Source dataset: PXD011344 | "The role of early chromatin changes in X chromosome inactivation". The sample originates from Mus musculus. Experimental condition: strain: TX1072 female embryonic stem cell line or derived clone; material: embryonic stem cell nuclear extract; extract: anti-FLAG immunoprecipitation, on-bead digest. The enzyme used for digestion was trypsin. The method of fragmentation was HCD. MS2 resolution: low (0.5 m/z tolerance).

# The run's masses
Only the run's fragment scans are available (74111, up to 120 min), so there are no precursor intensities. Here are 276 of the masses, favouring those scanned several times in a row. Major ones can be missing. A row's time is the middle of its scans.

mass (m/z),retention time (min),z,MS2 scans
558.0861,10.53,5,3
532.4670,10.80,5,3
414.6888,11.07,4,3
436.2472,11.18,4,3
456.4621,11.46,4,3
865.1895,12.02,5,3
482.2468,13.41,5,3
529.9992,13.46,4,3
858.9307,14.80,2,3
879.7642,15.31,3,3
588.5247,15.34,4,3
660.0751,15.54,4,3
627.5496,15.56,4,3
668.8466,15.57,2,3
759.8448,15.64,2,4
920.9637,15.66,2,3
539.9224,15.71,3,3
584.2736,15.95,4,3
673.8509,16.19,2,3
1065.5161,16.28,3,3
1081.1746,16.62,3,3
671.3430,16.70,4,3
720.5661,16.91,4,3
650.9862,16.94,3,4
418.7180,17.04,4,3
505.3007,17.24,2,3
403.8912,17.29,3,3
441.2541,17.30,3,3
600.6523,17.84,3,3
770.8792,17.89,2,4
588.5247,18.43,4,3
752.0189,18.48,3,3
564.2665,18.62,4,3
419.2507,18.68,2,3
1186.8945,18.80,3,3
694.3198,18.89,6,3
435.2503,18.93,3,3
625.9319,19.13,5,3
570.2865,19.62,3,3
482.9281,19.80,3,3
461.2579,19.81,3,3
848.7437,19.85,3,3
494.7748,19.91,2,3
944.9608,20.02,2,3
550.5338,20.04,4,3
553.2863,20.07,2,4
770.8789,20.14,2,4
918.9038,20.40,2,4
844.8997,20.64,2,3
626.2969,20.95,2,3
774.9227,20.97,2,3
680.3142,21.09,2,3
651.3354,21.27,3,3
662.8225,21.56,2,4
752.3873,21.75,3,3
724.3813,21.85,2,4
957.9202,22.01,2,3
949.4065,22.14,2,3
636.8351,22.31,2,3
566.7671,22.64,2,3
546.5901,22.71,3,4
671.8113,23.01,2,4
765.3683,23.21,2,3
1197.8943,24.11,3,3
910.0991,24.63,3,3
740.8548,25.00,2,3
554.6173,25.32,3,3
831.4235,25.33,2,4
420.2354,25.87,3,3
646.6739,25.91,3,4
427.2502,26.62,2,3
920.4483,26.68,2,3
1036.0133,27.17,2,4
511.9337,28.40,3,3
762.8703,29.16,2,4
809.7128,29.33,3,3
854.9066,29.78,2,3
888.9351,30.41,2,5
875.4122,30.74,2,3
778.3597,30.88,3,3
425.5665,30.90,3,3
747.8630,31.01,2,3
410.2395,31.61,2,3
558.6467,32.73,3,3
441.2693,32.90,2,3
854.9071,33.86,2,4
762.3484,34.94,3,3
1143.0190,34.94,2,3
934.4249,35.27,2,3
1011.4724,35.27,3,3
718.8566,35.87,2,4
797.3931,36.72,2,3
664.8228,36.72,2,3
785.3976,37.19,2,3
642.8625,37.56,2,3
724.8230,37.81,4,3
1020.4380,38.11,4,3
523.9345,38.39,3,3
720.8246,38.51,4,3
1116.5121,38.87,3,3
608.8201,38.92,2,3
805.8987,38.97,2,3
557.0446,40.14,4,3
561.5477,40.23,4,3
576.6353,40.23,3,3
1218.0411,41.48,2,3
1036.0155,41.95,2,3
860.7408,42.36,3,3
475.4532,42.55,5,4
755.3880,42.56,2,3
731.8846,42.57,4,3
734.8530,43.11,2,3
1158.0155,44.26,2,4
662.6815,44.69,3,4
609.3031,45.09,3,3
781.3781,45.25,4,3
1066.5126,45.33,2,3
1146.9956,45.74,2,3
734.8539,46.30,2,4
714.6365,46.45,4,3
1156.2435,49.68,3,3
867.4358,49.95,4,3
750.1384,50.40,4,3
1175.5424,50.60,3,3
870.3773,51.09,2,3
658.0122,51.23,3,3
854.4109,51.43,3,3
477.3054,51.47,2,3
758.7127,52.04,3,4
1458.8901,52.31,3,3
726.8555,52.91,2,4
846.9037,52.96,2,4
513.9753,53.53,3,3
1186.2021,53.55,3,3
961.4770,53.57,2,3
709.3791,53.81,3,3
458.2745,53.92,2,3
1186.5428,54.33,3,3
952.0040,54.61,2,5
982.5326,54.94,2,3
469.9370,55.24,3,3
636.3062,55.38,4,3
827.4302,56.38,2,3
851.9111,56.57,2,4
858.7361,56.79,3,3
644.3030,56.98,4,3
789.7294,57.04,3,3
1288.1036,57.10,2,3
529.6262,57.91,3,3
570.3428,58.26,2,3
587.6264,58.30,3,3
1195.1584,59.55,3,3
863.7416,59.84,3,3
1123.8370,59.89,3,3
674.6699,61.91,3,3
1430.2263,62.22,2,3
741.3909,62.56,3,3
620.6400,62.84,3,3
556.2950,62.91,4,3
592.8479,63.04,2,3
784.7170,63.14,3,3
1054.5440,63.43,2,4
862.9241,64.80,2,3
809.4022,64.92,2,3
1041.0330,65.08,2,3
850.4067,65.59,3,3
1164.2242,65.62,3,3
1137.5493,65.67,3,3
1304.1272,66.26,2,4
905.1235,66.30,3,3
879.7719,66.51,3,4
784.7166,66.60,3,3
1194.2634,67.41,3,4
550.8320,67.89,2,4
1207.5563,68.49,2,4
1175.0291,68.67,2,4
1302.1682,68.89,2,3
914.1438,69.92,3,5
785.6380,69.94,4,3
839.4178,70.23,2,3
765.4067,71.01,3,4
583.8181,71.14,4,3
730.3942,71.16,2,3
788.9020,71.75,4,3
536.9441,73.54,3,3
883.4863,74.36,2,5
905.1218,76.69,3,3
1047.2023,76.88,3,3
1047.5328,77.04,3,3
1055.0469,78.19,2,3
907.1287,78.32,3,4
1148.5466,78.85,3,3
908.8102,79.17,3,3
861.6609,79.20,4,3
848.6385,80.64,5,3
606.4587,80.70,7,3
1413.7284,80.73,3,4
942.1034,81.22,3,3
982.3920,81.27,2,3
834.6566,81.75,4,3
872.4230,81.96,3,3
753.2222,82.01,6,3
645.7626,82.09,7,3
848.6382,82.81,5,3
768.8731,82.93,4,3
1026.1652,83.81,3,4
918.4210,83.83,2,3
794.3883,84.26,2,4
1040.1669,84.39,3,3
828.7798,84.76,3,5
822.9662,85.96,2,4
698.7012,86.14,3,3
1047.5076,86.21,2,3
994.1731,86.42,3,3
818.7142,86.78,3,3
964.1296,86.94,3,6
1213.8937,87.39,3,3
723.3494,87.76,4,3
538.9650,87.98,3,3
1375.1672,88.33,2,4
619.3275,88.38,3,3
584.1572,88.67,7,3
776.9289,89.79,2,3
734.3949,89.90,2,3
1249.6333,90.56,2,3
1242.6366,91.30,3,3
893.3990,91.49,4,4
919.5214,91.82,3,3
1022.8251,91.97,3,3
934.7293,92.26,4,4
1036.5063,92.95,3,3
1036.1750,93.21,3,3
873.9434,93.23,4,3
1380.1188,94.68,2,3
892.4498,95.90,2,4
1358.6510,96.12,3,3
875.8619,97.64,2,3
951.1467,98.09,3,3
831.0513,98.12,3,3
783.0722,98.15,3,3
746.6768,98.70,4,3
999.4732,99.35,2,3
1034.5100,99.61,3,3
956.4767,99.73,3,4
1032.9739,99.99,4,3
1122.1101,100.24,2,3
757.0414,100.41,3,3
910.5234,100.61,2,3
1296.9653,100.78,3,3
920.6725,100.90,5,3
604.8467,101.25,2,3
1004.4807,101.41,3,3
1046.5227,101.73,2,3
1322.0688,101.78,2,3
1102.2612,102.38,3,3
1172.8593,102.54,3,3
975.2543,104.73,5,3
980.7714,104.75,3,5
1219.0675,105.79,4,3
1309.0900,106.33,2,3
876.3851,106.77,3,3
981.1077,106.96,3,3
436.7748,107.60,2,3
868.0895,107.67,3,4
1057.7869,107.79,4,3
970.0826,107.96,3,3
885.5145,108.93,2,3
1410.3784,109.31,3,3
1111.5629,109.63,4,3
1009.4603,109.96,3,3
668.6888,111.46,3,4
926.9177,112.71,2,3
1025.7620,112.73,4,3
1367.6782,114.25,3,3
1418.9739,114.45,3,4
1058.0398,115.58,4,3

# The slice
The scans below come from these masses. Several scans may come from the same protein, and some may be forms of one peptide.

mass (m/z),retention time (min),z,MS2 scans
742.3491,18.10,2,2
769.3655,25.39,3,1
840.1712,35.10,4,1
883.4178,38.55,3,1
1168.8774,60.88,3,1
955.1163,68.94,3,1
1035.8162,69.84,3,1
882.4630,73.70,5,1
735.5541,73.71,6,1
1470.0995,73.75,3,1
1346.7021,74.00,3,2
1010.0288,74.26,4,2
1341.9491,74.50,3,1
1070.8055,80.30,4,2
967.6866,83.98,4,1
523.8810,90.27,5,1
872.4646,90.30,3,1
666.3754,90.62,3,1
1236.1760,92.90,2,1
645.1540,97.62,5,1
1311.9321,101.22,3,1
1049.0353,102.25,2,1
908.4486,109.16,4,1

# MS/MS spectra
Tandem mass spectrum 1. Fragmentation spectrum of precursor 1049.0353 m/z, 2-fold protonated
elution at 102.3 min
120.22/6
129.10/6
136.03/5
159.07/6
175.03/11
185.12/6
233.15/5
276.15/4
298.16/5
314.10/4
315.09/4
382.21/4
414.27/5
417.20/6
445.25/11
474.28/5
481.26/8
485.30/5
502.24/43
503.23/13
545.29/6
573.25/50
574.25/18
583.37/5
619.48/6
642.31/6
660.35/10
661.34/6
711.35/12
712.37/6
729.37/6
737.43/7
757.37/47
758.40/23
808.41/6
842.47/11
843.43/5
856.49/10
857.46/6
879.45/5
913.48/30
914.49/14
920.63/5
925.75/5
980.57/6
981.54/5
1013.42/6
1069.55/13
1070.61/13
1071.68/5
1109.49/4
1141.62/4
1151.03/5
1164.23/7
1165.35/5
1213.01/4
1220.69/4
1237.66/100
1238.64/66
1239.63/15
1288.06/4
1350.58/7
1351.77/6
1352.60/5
Assignments: 175.03 y1, 757.37 y6, 856.49 y7, 913.48 y8, 1069.55 y10, 1237.66 y12, 619.48 y12++, 298.16 b3, 445.25 b4, 502.24 b5, 573.25 b6, 1220.69 y12-NH3, 485.30 b5-NH3, 729.37 b8-H2O, 842.47 b9-H2O, 417.20 a4, 474.28 a5, 545.29 a6, 660.35 y5 or b7, 120.22 immonium F, 503.23 b5 M+1, 574.25 b6 M+1, 758.40 y6 M+1, 857.46 y7 M+1, 914.49 y8 M+1, 1238.64 y12 M+1
First choice: [Gln->pyro-Glu]-QSVFGASSLPAGVGVPEQLDR (99%)
Source protein: Inositol 1,4,5-trisphosphate-gated calcium channel ITPR3 (Itpr3, P70227)

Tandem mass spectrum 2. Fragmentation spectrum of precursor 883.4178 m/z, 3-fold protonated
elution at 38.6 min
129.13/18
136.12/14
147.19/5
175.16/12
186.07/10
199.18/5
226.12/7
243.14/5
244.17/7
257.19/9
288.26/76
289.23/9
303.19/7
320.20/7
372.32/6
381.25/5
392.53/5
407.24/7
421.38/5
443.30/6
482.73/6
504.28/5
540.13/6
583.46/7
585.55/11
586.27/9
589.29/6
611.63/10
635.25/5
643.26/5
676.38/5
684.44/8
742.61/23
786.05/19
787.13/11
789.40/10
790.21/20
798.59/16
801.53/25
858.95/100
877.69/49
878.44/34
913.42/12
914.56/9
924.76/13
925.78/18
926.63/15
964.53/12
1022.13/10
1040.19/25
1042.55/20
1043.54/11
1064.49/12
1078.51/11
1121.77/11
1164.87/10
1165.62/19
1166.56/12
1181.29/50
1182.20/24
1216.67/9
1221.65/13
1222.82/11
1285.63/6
Assignments: 175.16 y1, 288.26 y2, 635.25 y5, 913.42 y7, 1042.55 y8, 1285.63 y10, 643.26 y10++, 742.61 y12++, 786.05 y13++, 924.76 y15++, 1121.77 y19++, 320.20 b2, 407.24 b3, 801.53 b7, 964.53 b8, 482.73 b8++, 1078.51 b9, 1165.62 b10, 1181.29 b20++, 303.19 b2-NH3, 684.44 b6-H2O, 877.69 p-H2O+++, 136.12 immonium Y, 914.56 y7 M+1, 1043.54 y8 M+1, 1166.56 b10 M+1
First choice: YRSPPTVYNSPTDKEDYMTDLR (99%)
Source protein: Transmembrane protein 209 (Tmem209, Q8BRG8)

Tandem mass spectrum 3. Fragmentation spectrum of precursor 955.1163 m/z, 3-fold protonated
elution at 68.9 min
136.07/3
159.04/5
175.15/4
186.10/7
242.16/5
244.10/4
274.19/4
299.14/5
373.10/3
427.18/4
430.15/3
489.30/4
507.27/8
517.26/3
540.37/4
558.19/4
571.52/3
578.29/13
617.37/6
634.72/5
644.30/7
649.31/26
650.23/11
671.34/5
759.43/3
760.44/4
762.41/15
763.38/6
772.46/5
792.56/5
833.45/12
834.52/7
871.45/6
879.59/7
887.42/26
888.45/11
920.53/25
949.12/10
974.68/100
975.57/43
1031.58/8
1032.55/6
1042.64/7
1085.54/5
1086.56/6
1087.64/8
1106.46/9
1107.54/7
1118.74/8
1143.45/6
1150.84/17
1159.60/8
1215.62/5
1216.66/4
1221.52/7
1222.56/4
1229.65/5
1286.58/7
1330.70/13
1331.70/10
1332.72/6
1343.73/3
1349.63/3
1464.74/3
Assignments: 175.15 y1, 507.27 y4, 578.29 y5, 649.31 y6, 762.41 y7, 833.45 y8, 920.53 y9, 1106.46 y10, 1221.52 y11, 1349.63 y12, 1464.74 y13, 558.19 b6, 671.34 b7, 772.46 b8, 887.42 b9, 1085.54 b11, 1286.58 b14, 879.59 b18++, 1143.45 b23++, 489.30 y4-H2O, 949.12 p-H2O+++, 159.04 immonium W, 650.23 y6 M+1, 763.38 y7 M+1, 834.52 y8 M+1, 888.45 b9 M+1, 1107.54 y10 M+1, 1222.56 y11 M+1
First choice: SGARGELTDPTGSGLDQDWSAIAATQCR (99%)
Source protein: Inositol 1,4,5-trisphosphate-gated calcium channel ITPR3 (Itpr3, P70227)

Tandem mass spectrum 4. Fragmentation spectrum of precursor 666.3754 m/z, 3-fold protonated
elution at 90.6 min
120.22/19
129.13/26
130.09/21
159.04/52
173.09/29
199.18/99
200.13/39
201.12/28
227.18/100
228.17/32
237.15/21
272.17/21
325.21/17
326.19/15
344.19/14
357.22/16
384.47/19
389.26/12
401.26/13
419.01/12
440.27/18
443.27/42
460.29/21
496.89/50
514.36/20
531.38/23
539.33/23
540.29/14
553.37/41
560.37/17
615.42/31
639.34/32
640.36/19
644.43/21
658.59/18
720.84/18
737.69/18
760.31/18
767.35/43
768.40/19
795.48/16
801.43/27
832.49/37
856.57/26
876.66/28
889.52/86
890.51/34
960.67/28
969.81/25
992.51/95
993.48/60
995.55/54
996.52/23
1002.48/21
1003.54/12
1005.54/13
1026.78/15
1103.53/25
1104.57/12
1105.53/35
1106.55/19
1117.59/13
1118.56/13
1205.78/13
Assignments: 389.26 y3, 460.29 y4, 531.38 y5, 644.43 y6, 832.49 y8, 889.52 y9, 1002.48 y10, 1117.59 y11, 344.19 b3, 173.09 b3++, 443.27 b4, 639.34 b6, 767.35 b7, 384.47 b7++, 995.55 b9, 129.13 y1-H2O, 768.40 b7 M+1, 890.51 y9 M+1, 996.52 b9 M+1, 1003.54 y10 M+1
First choice: KSQVPVQLDLGGMLAALEK (99%)
Source protein: Selenocysteine insertion sequence-binding protein 2 (Secisbp2, Q3U1C4)

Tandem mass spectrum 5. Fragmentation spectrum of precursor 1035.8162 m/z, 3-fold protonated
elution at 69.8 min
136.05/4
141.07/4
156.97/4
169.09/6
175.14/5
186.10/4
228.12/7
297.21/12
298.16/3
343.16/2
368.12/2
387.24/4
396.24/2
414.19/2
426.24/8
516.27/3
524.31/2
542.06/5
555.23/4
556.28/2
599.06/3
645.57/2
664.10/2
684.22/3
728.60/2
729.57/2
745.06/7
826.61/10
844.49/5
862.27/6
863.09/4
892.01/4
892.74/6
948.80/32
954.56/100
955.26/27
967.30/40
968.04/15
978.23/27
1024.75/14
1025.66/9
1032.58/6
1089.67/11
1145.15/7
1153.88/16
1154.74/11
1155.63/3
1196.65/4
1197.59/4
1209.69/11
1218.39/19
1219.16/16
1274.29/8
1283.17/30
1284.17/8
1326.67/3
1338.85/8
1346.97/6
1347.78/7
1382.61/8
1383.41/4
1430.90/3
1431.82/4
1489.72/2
Assignments: 387.24 y3, 516.27 y4, 844.49 y7, 1196.65 y10, 599.06 y10++, 745.06 y12++, 826.61 y13++, 862.27 y14++, 967.30 y16++, 1024.75 y17++, 1153.88 y19++, 1218.39 y20++, 1346.97 y22++, 1382.61 y23++, 1430.90 y24++, 954.56 y24+++, 978.23 y25+++, 343.16 b4, 414.19 b5, 955.26 b17++, 228.12 b3-H2O, 396.24 b5-H2O, 524.31 b6-H2O, 136.05 immonium Y
First choice: SSAPAQEEEEDPLAYYENHTSQIEIVR (99%)
Source protein: Inositol 1,4,5-trisphosphate-gated calcium channel ITPR3 (Itpr3, P70227)

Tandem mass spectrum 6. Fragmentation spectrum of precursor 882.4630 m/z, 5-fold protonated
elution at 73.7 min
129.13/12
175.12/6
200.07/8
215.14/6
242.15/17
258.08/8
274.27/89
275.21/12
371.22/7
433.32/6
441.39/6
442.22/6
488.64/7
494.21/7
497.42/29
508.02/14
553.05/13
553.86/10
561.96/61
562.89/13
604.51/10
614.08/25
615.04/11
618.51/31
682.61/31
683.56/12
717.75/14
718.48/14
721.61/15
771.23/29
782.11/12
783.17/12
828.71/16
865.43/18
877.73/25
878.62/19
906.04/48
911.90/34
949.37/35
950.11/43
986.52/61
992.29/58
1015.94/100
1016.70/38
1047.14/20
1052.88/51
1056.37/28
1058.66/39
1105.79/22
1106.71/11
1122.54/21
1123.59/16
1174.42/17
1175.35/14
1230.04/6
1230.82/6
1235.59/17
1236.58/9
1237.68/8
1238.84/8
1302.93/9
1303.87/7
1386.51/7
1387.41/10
Assignments: 175.12 y1, 274.27 y2, 508.02 y9++, 614.08 y11++, 721.61 y13++, 771.23 y14++, 828.71 y15++, 1056.37 y19++, 1105.79 y20++, 1174.42 y21++, 1302.93 y23++, 911.90 y24+++, 949.37 y25+++, 1015.94 y27+++, 1058.66 y28+++, 242.15 b2, 494.21 b4, 865.43 b7, 433.32 b7++, 497.42 b8++, 1122.54 b9, 561.96 b9++, 1235.59 b10, 618.51 b10++, 682.61 b11++, 717.75 b12++, 782.11 b13++, 371.22 y3-H2O, 1047.14 y19-H2O++, 992.29 y18++ or y26+++, 1123.59 b9 M+1, 1236.58 b10 M+1
First choice: KLHDEEIQELQAQIQEQHVQIDVDVSKPDLTAALRDVR at M+1 (55%) or KLHDEEIQELQAQIQEQHVQ[Deamidated]IDVDVSKPDLTAALRDVR (10%) or KLHDEEIQELQAQIQEQ[Deamidated]HVQIDVDVSKPDLTAALRDVR (5%) or KLHDEEIQELQAQIQ[Deamidated]EQHVQIDVDVSKPDLTAALRDVR (5%)
Source protein: Vimentin (Vim, P20152), if the peptide is right

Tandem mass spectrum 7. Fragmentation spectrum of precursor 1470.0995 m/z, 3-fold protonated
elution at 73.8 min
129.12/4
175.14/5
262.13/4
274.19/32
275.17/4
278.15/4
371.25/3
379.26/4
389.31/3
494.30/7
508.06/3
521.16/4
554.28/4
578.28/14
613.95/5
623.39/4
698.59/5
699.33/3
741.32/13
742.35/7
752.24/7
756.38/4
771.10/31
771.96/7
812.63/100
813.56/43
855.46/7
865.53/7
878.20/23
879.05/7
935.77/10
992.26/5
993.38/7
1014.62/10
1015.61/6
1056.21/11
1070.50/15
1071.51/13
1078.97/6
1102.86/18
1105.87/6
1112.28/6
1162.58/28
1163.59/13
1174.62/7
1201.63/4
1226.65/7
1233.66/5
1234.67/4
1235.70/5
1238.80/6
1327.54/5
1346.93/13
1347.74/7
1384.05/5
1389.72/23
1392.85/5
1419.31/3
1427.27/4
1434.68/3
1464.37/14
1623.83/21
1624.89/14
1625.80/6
Assignments: 175.14 y1, 274.19 y2, 389.31 y3, 1014.62 y9, 1226.65 y11, 613.95 y11++, 771.10 y14++, 878.20 y16++, 935.77 y17++, 1174.62 y21++, 1238.80 y22++, 1389.72 y36+++, 379.26 b3, 494.30 b4, 623.39 b5, 752.24 b6, 865.53 b7, 993.38 b8, 1235.70 b10, 371.25 y3-H2O, 1464.37 p-H2O+++, 1015.61 y9 M+1
First choice: KLHDEEIQELQAQIQEQHVQ[Deamidated]IDVDVSKPDLTAALRDVR (40%) or KLHDEEIQELQAQIQEQHVQIDVDVSKPDLTAALRDVR at M+1 (20%) or KLHDEEIQELQAQIQEQ[Deamidated]HVQIDVDVSKPDLTAALRDVR (15%) or KLHDEEIQELQ[Deamidated]AQIQEQHVQIDVDVSKPDLTAALRDVR (10%)
Source protein: Vimentin (Vim, P20152), if the peptide is right

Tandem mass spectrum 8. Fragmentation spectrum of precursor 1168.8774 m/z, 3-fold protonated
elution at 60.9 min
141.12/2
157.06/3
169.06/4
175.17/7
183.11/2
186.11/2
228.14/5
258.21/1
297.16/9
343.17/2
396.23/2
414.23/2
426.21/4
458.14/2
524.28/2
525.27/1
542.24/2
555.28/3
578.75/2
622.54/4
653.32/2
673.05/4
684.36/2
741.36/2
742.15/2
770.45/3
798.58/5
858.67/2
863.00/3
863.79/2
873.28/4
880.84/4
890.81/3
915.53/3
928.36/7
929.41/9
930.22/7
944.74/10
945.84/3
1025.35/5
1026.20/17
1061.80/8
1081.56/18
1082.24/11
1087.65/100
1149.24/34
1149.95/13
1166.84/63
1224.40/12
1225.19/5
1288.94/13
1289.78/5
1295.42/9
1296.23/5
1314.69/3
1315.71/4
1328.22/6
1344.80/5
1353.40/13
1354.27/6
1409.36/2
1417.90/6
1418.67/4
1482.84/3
Relative to scan 5, this peptide measures about 399.18 Da heavier. Shared peaks include that scan's b4 and b5. Shifted by that mass, divided by the ion's charge: that scan's y4 to 915.53 (y7 here), y10++ to 798.58 (y13++ here), y12++ to 944.74 (y15++ here), y13++ to 1026.20 (y16++ here), y14++ to 1061.80 (y17++ here).
Assignments: 915.53 y7, 622.54 y10++, 1344.80 y11, 673.05 y11++, 798.58 y13++, 863.00 y14++, 944.74 y15++, 1026.20 y16++, 1061.80 y17++, 1166.84 y19++, 1224.40 y20++, 1288.94 y21++, 1353.40 y22++, 1417.90 y23++, 1087.65 y27+++, 343.17 b4, 414.23 b5, 542.24 b6, 929.41 b9, 1295.42 b23++, 228.14 b3-H2O, 524.28 b6-H2O
First choice: SSAPAQEEEEDPLAYYENHTSQIEIVRQDR (99%)
Source protein: Inositol 1,4,5-trisphosphate-gated calcium channel ITPR3 (Itpr3, P70227)

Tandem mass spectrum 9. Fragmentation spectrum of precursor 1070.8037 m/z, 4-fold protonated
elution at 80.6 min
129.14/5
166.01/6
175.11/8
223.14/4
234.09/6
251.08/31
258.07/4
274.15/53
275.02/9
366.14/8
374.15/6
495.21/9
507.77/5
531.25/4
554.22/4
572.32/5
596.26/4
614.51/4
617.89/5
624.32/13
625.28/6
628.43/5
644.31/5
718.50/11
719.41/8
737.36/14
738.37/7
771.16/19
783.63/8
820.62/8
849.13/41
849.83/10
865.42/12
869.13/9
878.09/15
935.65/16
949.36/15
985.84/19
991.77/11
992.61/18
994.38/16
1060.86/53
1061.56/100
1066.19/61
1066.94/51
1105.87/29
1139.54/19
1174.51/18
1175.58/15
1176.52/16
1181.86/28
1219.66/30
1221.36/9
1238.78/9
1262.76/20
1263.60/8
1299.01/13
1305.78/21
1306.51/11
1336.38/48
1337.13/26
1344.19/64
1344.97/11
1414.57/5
Assignments: 175.11 y1, 274.15 y2, 507.77 y9++, 771.16 y14++, 878.09 y16++, 935.65 y17++, 1105.87 y20++, 1174.51 y21++, 949.36 y25+++, 1181.86 y31+++, 1219.66 y32+++, 251.08 b2, 366.14 b3, 495.21 b4, 624.32 b5, 737.36 b6, 865.42 b7, 994.38 b8, 554.22 b9++, 1306.51 b11, 1336.38 b35+++, 223.14 a2, 596.26 a5, 869.13 y23+++ or y16-H2O++, 991.77 y18++ or y26+++, 1066.19 p-H2O++++, 625.28 b5 M+1, 738.37 b6 M+1
First choice: LHDEEIQELQAQIQEQHVQIDVDVSKPDLTAALRDVR at M+1 (50%) or LHDEEIQELQAQIQEQHVQ[Deamidated]IDVDVSKPDLTAALRDVR (10%) or LHDEEIQELQAQIQEQ[Deamidated]HVQIDVDVSKPDLTAALRDVR (5%) or LHDEEIQELQAQ[Deamidated]IQEQHVQIDVDVSKPDLTAALRDVR (5%)
Source protein: Vimentin (Vim, P20152), if the peptide is right

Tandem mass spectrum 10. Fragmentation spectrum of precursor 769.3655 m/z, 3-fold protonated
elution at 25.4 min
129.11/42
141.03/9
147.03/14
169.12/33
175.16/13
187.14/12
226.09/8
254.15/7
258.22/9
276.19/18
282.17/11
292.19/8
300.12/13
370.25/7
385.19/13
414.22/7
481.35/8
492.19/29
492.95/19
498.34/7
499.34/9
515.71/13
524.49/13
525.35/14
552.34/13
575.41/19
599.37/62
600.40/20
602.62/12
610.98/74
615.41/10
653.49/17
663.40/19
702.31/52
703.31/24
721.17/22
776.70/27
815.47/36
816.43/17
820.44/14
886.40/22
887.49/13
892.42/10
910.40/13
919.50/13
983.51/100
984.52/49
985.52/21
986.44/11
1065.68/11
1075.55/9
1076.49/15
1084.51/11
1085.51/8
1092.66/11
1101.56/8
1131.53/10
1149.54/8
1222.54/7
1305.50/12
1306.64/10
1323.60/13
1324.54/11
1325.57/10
Assignments: 175.16 y1, 276.19 y2, 599.37 y5, 702.31 y6, 815.47 y7, 886.40 y8, 983.51 y9, 1084.51 y10, 910.40 b9, 1222.54 b12, 1323.60 b13, 258.22 y2-H2O, 254.15 b3-H2O, 892.42 b9-H2O, 1076.49 b11-H2O, 653.49 b13-H2O++, 147.03 a2, 300.12 y5++ or b6++, 600.40 y5 M+1, 703.31 y6 M+1, 816.43 y7 M+1, 887.49 y8 M+1, 984.52 y9 M+1, 1085.51 y10 M+1, 1324.54 b13 M+1
First choice: SSPVNNHSSPSQTPALCPPETR (90%)
Source protein: Centrosomal protein of 170 kDa (Cep170, Q6A065)

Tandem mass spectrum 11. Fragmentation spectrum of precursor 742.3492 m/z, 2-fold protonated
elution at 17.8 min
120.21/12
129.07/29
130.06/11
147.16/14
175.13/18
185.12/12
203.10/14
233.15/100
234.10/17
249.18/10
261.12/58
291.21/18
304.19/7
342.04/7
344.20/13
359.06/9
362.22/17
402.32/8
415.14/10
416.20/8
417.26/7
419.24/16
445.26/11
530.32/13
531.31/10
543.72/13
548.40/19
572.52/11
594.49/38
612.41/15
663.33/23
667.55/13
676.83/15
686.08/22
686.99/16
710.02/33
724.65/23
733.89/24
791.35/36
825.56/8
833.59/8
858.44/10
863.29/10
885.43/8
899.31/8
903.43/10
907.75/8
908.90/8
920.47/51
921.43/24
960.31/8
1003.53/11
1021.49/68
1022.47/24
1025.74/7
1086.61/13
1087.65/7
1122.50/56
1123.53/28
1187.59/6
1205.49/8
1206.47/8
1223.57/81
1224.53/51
Assignments: 147.16 y1, 291.21 y3, 419.24 y4, 548.40 y5, 663.33 y6, 791.35 y7, 920.47 y8, 1021.49 y9, 1122.50 y10, 1223.57 y11, 612.41 y11++, 686.08 y12++, 261.12 b2, 362.22 b3, 129.07 y1-H2O, 402.32 y4-NH3, 530.32 y5-H2O, 903.43 y8-NH3, 344.20 b3-H2O, 445.26 b4-H2O, 233.15 a2, 120.21 immonium F, 921.43 y8 M+1, 1022.47 y9 M+1, 1123.53 y10 M+1, 1224.53 y11 M+1
First choice: LFTTTEQDEQGSK (99%)
Source protein: Inositol 1,4,5-trisphosphate-gated calcium channel ITPR3 (Itpr3, P70227)

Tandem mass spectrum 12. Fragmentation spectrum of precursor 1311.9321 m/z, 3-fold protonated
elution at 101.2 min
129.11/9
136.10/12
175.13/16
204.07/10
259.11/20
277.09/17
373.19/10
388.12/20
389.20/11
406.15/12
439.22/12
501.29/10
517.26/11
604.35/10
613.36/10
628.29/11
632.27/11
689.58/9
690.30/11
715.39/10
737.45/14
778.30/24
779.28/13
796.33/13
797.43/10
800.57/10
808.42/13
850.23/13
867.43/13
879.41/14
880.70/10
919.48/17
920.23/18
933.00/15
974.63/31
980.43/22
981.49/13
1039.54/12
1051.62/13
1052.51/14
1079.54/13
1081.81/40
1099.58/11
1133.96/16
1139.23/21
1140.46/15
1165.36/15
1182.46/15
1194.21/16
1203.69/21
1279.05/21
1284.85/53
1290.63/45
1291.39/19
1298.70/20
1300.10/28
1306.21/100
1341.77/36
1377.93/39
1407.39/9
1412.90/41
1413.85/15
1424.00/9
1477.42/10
Assignments: 175.13 y1, 974.63 y16++, 1081.81 y18++, 1139.23 y19++, 1203.69 y20++, 1284.85 y21++, 1341.77 y22++, 1377.93 y23++, 1412.90 y24++, 277.09 b2, 406.15 b3, 796.33 b6, 867.43 b7, 980.43 b8, 1279.05 b22++, 259.11 b2-H2O, 388.12 b3-H2O, 517.26 b4-H2O, 632.27 b5-NH3, 778.30 b6-H2O, 850.23 b7-NH3, 1306.21 p-H2O+++, 136.10 immonium Y, 981.49 b8 M+1
First choice: EM[Oxidation]EENFALEAANYEDTIGRLQDEIQNMKEEMAR (70%) or EM[Oxidation]EENFALEAANYQDTIGRLQDEIQNMKEEMAR at M+1 (20%)
The fragments do not clearly separate these candidates.
Source protein: Vimentin (Vim, P20152) (or a close relative), if the peptide is right

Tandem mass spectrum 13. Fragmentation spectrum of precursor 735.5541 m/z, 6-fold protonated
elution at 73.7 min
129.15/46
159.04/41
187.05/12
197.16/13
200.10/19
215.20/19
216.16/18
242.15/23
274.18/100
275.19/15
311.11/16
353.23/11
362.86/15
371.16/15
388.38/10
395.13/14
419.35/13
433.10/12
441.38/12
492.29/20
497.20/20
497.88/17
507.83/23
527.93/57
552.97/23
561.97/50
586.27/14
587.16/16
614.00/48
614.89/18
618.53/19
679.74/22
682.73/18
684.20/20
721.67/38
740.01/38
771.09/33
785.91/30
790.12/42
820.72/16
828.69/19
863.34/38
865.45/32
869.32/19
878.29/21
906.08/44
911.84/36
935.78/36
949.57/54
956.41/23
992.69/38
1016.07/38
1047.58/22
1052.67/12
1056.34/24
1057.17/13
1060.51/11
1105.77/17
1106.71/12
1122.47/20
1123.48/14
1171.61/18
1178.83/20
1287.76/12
Assignments: 274.18 y2, 507.83 y9++, 614.00 y11++, 721.67 y13++, 771.09 y14++, 828.69 y15++, 935.78 y17++, 1056.34 y19++, 1105.77 y20++, 911.84 y24+++, 949.57 y25+++, 242.15 b2, 865.45 b7, 497.20 b8++, 1122.47 b9, 561.97 b9++, 618.53 b10++, 682.73 b11++, 371.16 y3-H2O, 1123.48 b9 M+1
First choice: KLHDEEIQELQAQIQEQHVQIDVDVSKPDLTAALRDVR at M+1 (60%) or KLHDEEIQELQ[Deamidated]AQIQEQHVQIDVDVSKPDLTAALRDVR (5%) or KLHDEEIQ[Deamidated]ELQAQIQEQHVQIDVDVSKPDLTAALRDVR (5%)
Source protein: Vimentin (Vim, P20152), if the peptide is right

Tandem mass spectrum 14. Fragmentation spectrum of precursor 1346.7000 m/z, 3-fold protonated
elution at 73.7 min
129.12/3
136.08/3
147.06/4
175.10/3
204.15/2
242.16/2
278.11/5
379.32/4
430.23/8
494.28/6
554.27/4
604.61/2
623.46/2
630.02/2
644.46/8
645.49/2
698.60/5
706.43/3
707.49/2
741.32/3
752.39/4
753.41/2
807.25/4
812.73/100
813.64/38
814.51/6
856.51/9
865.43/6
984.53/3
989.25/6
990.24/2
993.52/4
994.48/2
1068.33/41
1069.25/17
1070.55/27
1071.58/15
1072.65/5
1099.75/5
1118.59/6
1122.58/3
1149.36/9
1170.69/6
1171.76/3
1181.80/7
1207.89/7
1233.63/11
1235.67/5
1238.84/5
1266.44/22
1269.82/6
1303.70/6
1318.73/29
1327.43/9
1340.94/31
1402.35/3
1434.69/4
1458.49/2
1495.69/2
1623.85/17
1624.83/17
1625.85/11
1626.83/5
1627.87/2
Assignments: 175.10 y1, 430.23 y4, 644.46 y6, 856.51 y8, 984.53 y9, 1071.58 y10, 1170.69 y11, 989.25 y18++, 1238.84 y22++, 1402.35 y25++, 1266.44 y33+++, 242.16 b2, 379.32 b3, 494.28 b4, 623.46 b5, 752.39 b6, 865.43 b7, 993.52 b8, 1122.58 b9, 1235.67 b10, 1149.36 b19++, 1327.43 b22++, 1318.73 b22-H2O++, 1340.94 p-H2O+++, 645.49 y6 M+1, 753.41 b6 M+1, 994.48 b8 M+1, 1072.65 y10 M+1, 1171.76 y11 M+1
First choice: KLHDEEIQELQAQIQEQ[Deamidated]HVQIDVDVSKPDLTAALR (20%) or KLHDEEIQELQAQIQEQHVQIDVDVSKPDLTAALR at M+1 (20%) or KLHDEEIQELQAQIQ[Deamidated]EQHVQIDVDVSKPDLTAALR (15%) or KLHDEEIQELQAQIQEQHVQ[Deamidated]IDVDVSKPDLTAALR (15%)
Source protein: Vimentin (Vim, P20152), if the peptide is right

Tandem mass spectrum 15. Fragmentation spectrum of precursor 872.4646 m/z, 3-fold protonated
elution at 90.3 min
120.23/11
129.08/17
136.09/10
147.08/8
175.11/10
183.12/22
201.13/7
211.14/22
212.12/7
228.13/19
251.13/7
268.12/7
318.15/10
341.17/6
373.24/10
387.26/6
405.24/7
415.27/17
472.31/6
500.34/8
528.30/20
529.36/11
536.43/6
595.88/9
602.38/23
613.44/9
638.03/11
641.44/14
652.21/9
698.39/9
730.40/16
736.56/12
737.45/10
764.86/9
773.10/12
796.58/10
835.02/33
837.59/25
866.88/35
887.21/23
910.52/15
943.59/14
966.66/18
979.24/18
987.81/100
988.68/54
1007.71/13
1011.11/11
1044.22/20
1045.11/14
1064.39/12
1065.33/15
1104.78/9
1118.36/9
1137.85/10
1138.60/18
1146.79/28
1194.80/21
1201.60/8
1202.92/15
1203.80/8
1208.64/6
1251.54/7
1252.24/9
Assignments: 175.11 y1, 373.24 y3, 602.38 y6, 730.40 y7, 536.43 y10++, 1194.80 y20++, 1251.54 y21++, 835.02 y21+++, 228.13 b2, 341.17 b3, 773.10 b12++, 837.59 b13++, 887.21 b14++, 943.59 b15++, 1007.71 b16++, 528.30 y5-NH3, 211.14 b2-NH3, 1064.39 y18++ or b18++, 866.88 p-H2O+++, 120.23 immonium F
First choice: INLFMQFRDHLEEVLKGGDVVR (99%)
Source protein: Inositol 1,4,5-trisphosphate-gated calcium channel ITPR3 (Itpr3, P70227)

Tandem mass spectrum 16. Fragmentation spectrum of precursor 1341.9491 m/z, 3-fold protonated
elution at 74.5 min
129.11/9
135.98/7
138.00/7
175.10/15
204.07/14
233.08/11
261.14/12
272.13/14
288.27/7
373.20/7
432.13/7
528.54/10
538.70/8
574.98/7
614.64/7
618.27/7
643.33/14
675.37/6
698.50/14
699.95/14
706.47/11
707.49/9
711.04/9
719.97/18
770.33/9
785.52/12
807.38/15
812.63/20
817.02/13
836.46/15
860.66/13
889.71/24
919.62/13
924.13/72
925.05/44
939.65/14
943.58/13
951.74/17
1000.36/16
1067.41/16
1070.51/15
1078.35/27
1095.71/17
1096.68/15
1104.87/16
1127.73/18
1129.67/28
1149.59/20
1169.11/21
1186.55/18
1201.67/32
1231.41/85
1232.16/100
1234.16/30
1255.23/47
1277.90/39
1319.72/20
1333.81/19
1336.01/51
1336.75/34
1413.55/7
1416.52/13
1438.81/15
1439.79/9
Assignments: 175.10 y1, 574.98 y8++, 643.33 y9++, 699.95 y10++, 817.02 y12++, 860.66 y13++, 1186.55 y18++, 1255.23 y31+++, 261.14 b2, 675.37 b6-H2O, 1319.72 b12-H2O, 233.08 a2, 1336.01 p-H2O+++
First choice: LFTTTEQDEQGSKVSDFFDQSSFLHNEMEWQRR at M+1 (70%) or LFTTTEQDEQGSKVSDFFDQ[Deamidated]SSFLHNEMEWQRR (10%)
Source protein: Inositol 1,4,5-trisphosphate-gated calcium channel ITPR3 (Itpr3, P70227), if the peptide is right

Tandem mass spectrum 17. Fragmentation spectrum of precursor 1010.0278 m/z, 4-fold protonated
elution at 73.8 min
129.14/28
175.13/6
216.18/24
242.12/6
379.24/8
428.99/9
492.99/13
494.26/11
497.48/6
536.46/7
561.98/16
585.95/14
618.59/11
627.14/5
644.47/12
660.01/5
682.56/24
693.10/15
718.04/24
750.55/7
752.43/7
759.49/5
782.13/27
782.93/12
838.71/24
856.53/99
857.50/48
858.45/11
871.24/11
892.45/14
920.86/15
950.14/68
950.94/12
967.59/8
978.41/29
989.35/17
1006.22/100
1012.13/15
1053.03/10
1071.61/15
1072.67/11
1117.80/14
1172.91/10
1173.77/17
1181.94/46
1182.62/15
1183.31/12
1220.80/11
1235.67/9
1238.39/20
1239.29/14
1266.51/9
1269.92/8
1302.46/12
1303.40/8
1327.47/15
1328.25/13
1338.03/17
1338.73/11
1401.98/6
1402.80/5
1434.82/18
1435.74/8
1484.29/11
Assignments: 175.13 y1, 644.47 y6, 759.49 y7, 856.53 y8, 428.99 y8++, 492.99 y9++, 1071.61 y10, 536.46 y10++, 585.95 y11++, 693.10 y13++, 750.55 y14++, 871.24 y16++, 920.86 y17++, 989.35 y18++, 660.01 y18+++, 1053.03 y19++, 1117.80 y20++, 1181.94 y21++, 1238.39 y22++, 1302.46 y23++, 1338.03 y24++, 892.45 y24+++, 1401.98 y25++, 242.12 b2, 379.24 b3, 494.26 b4, 752.43 b6, 497.48 b8++, 561.98 b9++, 1235.67 b10, 618.59 b10++, 682.56 b11++, 1434.82 b12, 718.04 b12++, 782.13 b13++, 838.71 b14++, 1269.92 b21++, 1327.47 b22++, 857.50 y8 M+1, 1072.67 y10 M+1, 1435.74 b12 M+1
First choice: KLHDEEIQELQAQIQEQHVQIDVDVSKPDLTAALR (99%)
Source protein: Vimentin (Vim, P20152)

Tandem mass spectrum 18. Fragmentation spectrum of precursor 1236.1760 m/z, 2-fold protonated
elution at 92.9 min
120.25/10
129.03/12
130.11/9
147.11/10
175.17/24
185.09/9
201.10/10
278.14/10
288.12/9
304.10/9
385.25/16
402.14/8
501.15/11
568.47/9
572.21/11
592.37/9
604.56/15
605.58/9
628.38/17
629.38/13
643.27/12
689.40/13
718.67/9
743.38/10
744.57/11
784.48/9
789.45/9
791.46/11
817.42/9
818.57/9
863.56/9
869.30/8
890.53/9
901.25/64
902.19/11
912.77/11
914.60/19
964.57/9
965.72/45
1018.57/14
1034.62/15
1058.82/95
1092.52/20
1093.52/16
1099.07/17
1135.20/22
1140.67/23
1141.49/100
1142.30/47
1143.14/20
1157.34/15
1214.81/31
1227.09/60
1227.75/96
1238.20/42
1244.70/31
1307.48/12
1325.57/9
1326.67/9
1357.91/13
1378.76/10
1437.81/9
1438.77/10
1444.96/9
Assignments: 175.17 y1, 288.12 y2, 689.40 y6, 1034.62 y9, 1244.70 y11, 1357.91 y12, 1444.96 y13, 901.25 y16++, 965.72 y17++, 1058.82 y19++, 914.60 b8, 1437.81 b13, 385.25 a4 or y3-NH3, 818.57 b15++ or y7-H2O, 1227.09 p-H2O++, 120.25 immonium F
First choice: LLEGEESRISLPLPTFSSLNLR (99%)
Source protein: Vimentin (Vim, P20152)

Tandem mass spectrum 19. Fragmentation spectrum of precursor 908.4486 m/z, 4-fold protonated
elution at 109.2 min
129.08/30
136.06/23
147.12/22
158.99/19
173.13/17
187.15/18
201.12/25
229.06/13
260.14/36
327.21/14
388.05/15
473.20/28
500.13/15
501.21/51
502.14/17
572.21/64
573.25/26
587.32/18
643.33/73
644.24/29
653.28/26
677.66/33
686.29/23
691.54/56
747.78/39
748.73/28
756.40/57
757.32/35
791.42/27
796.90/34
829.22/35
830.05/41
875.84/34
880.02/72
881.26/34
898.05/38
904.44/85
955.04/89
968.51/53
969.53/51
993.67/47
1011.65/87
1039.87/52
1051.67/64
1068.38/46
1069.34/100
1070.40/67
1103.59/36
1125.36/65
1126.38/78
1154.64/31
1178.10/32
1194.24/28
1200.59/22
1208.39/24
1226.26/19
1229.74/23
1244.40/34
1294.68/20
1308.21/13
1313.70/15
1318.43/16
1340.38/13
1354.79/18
Assignments: 147.12 y1, 260.14 y2, 1051.67 y9, 1354.79 y12, 1069.34 y20++, 1194.24 y22++, 173.13 b2, 201.12 b4++, 1244.40 b11, 691.54 b12++, 747.78 b13++, 791.42 b14++, 955.04 b17++, 1011.65 b18++, 1068.38 b19++, 1103.59 b20++, 1226.26 b23++, 880.02 b25+++, 129.08 y1-H2O, 473.20 y4-NH3, 327.21 b6++ or y5++, 653.28 y5 or b6, 993.67 y27+++ or b28+++, 136.06 immonium Y
First choice: DGVEDHSPLMYHISLVDLLAACAEGKNVYTEIK (99%)
Source protein: Inositol 1,4,5-trisphosphate-gated calcium channel ITPR3 (Itpr3, P70227)

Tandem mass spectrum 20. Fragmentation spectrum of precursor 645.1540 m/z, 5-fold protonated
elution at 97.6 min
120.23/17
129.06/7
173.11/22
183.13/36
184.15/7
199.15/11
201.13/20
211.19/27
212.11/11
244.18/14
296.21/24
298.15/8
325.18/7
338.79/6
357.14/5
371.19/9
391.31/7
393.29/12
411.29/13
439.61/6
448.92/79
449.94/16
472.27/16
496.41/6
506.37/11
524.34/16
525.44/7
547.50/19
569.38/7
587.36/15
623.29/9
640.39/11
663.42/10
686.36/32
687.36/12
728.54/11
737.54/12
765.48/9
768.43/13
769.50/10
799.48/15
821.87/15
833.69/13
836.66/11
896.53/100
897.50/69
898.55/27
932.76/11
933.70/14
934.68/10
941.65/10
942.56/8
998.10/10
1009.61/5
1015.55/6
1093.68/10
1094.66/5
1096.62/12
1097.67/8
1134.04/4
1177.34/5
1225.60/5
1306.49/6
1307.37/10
Assignments: 371.19 y3, 472.27 y4, 587.36 y5, 686.36 y6, 799.48 y7, 896.53 y8, 448.92 y8++, 1009.61 y9, 1096.62 y10, 1225.60 y11, 1134.04 y20++, 1177.34 y21++, 201.13 b2, 411.29 b4, 524.34 b5, 129.06 y1-H2O, 569.38 y5-H2O, 768.43 y14-H2O++, 183.13 b2-H2O, 296.21 b3-H2O, 393.29 b4-H2O, 506.37 b5-H2O, 933.70 b17-H2O++, 173.11 a2, 496.41 a5, 1015.55 a10, 120.23 immonium F, 525.44 b5 M+1, 687.36 y6 M+1, 897.50 y8 M+1, 1097.67 y10 M+1
First choice: ISLPLPTFSSLNLRETNLESLPLVDTHSK (99%)
Source protein: Vimentin (Vim, P20152)

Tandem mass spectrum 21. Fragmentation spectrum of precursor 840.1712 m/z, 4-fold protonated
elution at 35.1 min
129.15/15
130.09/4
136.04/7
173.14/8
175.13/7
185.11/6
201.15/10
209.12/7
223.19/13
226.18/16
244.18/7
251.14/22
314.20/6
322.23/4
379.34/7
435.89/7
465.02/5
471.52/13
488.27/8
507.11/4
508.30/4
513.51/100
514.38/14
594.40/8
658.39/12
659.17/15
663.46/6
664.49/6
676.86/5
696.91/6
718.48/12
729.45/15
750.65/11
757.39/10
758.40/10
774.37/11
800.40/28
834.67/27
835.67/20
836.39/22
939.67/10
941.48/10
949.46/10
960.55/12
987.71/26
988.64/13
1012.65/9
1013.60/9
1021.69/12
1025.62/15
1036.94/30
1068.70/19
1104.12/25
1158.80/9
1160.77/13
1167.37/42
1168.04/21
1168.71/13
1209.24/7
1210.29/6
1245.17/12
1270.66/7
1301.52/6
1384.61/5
Assignments: 175.13 y1, 488.27 y5, 658.39 y7, 729.45 y8, 800.40 y9, 465.02 y10++, 1025.62 y11, 513.51 y11++, 987.71 y20++, 696.91 y21+++, 1209.24 y24++, 1301.52 y26++, 251.14 b2, 322.23 b3, 594.40 b6, 757.39 b7, 379.34 b7++, 435.89 b8++, 941.48 b9, 471.52 b9++, 1012.65 b10, 507.11 b10++, 1270.66 b12, 1384.61 b13, 1167.37 b22++, 223.19 a2, 136.04 immonium Y
First choice: HLATGNYLAAEENPSYKGDVSDPKAAGLGAQGR (99%)
Source protein: Inositol 1,4,5-trisphosphate-gated calcium channel ITPR3 (Itpr3, P70227)

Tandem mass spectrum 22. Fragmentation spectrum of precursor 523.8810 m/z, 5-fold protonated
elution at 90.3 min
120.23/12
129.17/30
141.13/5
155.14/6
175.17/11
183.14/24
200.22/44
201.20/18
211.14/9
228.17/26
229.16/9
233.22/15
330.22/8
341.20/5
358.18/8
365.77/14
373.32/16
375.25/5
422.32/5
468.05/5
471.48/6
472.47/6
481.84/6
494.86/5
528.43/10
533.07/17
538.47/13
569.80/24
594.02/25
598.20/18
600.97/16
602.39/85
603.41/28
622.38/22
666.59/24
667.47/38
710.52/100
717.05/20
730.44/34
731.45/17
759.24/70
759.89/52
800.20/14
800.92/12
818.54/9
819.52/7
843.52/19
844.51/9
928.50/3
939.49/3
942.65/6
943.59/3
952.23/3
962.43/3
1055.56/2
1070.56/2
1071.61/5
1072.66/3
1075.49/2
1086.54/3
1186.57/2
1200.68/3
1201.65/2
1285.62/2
Same neutral mass as scan 15, at another charge and at about the same time. Recurring here: scan 15's b2, b3, y1, y3, y6 and y7.
Assignments: 175.17 y1, 373.32 y3, 602.39 y6, 730.44 y7, 365.77 y7++, 843.52 y8, 422.32 y8++, 942.65 y9, 1071.61 y10, 1200.68 y11, 600.97 y11++, 759.24 y19+++, 228.17 b2, 341.20 b3, 717.05 y13-H2O++, 211.14 b2-NH3, 1285.62 b10-NH3, 200.22 a2, 710.52 b18+++ or y18+++, 120.23 immonium F, 603.41 y6 M+1, 731.45 y7 M+1, 844.51 y8 M+1, 1072.66 y10 M+1, 1201.65 y11 M+1
First choice: INLFMQFRDHLEEVLKGGDVVR (99%)
Source protein: Inositol 1,4,5-trisphosphate-gated calcium channel ITPR3 (Itpr3, P70227)

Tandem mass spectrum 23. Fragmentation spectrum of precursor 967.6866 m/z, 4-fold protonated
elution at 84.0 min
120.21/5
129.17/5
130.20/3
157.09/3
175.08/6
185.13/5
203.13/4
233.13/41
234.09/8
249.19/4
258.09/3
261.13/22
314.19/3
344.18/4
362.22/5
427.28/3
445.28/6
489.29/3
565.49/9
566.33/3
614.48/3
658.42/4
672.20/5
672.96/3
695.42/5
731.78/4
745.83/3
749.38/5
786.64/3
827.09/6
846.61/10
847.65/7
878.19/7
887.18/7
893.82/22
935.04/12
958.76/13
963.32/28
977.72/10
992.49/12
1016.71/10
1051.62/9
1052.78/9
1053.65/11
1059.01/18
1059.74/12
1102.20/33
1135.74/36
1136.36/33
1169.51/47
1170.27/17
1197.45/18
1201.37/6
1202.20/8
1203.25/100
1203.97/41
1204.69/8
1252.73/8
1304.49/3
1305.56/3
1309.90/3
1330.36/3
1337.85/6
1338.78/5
Assignments: 175.08 y1, 489.29 y3, 749.38 y5, 878.19 y6, 992.49 y7, 565.49 y8++, 846.61 y13++, 935.04 y23+++, 1059.01 y26+++, 1102.20 y27+++, 1135.74 y28+++, 1169.51 y29+++, 1203.25 y30+++, 261.13 b2, 362.22 b3, 157.09 y1-H2O, 344.18 b3-H2O, 445.28 b4-H2O, 233.13 a2, 977.72 y15++ or y24+++, 963.32 p-H2O++++, 120.21 immonium F
First choice: LFTTTEQDEQGSKVSDFFDQSSFLHNEMEWQR at M+1 (60%) or LFTTTEQDEQGSKVSDFFDQ[Deamidated]SSFLHNEMEWQR (10%) or LFTTTEQ[Deamidated]DEQGSKVSDFFDQSSFLHNEMEWQR (5%) or LFTTTEQDEQ[Deamidated]GSKVSDFFDQSSFLHNEMEWQR (5%)
Source protein: Inositol 1,4,5-trisphosphate-gated calcium channel ITPR3 (Itpr3, P70227)

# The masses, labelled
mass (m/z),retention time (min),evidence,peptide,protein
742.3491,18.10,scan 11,LFTTTEQDEQGSK,Itpr3
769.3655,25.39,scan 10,SSPVNNHSSPSQTPALCPPETR,Cep170
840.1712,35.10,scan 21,HLATGNYLAAEENPSYKGDVSDPKAAGLGAQGR,Itpr3
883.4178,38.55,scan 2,YRSPPTVYNSPTDKEDYMTDLR,Tmem209
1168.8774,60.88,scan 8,SSAPAQEEEEDPLAYYENHTSQIEIVRQDR,Itpr3
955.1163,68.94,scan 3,SGARGELTDPTGSGLDQDWSAIAATQCR,Itpr3
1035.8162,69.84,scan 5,SSAPAQEEEEDPLAYYENHTSQIEIVR,Itpr3
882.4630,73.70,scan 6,KLHDEEIQELQAQIQEQHVQIDVDVSKPDLTAALRDVR at M+1 (uncertain),"Vim, if the peptide is right"
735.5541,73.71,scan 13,KLHDEEIQELQAQIQEQHVQIDVDVSKPDLTAALRDVR at M+1 (uncertain),"Vim, if the peptide is right"
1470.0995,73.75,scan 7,KLHDEEIQELQAQIQEQHVQ[Deamidated]IDVDVSKPDLTAALRDVR (only a guess),"Vim, if the peptide is right"
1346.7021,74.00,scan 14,KLHDEEIQELQAQIQEQ[Deamidated]HVQIDVDVSKPDLTAALR (only a guess),"Vim, if the peptide is right"
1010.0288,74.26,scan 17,KLHDEEIQELQAQIQEQHVQIDVDVSKPDLTAALR,Vim
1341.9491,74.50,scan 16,LFTTTEQDEQGSKVSDFFDQSSFLHNEMEWQRR at M+1 (uncertain),"Itpr3, if the peptide is right"
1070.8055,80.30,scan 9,LHDEEIQELQAQIQEQHVQIDVDVSKPDLTAALRDVR at M+1 (uncertain),"Vim, if the peptide is right"
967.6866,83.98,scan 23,LFTTTEQDEQGSKVSDFFDQSSFLHNEMEWQR at M+1 (modification uncertain),Itpr3
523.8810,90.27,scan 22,INLFMQFRDHLEEVLKGGDVVR,Itpr3
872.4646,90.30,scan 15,INLFMQFRDHLEEVLKGGDVVR,Itpr3
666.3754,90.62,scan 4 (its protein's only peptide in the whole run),KSQVPVQLDLGGMLAALEK,Secisbp2 (rests on one peptide)
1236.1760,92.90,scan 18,LLEGEESRISLPLPTFSSLNLR,Vim
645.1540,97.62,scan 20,ISLPLPTFSSLNLRETNLESLPLVDTHSK,Vim
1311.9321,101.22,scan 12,EM[Oxidation]EENFALEAANYEDTIGRLQDEIQNMKEEMAR (uncertain),"Vim (or a close relative), if the peptide is right"
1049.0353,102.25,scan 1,[Gln->pyro-Glu]-QSVFGASSLPAGVGVPEQLDR,Itpr3
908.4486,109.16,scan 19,DGVEDHSPLMYHISLVDLLAACAEGKNVYTEIK,Itpr3

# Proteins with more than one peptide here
- Scans 1, 3, 5, 8, 11, 15, 19, 21, 22 and 23: 9 peptides of Inositol 1,4,5-trisphosphate-gated calcium channel ITPR3 (Itpr3, P70227). These scans cover residues 221-242, 308-340, 933-953, 1354-1386, 1700-1727, 2101-2130 and 2154-2185 of its 2670 residues. Scan 16 may belong here too.
- Scans 17, 18 and 20: 3 peptides of Vimentin (Vim, P20152). These scans cover residues 236-270 and 403-439 of its 466 residues. Scans 6, 7, 9, 12, 13 and 14 may belong here too.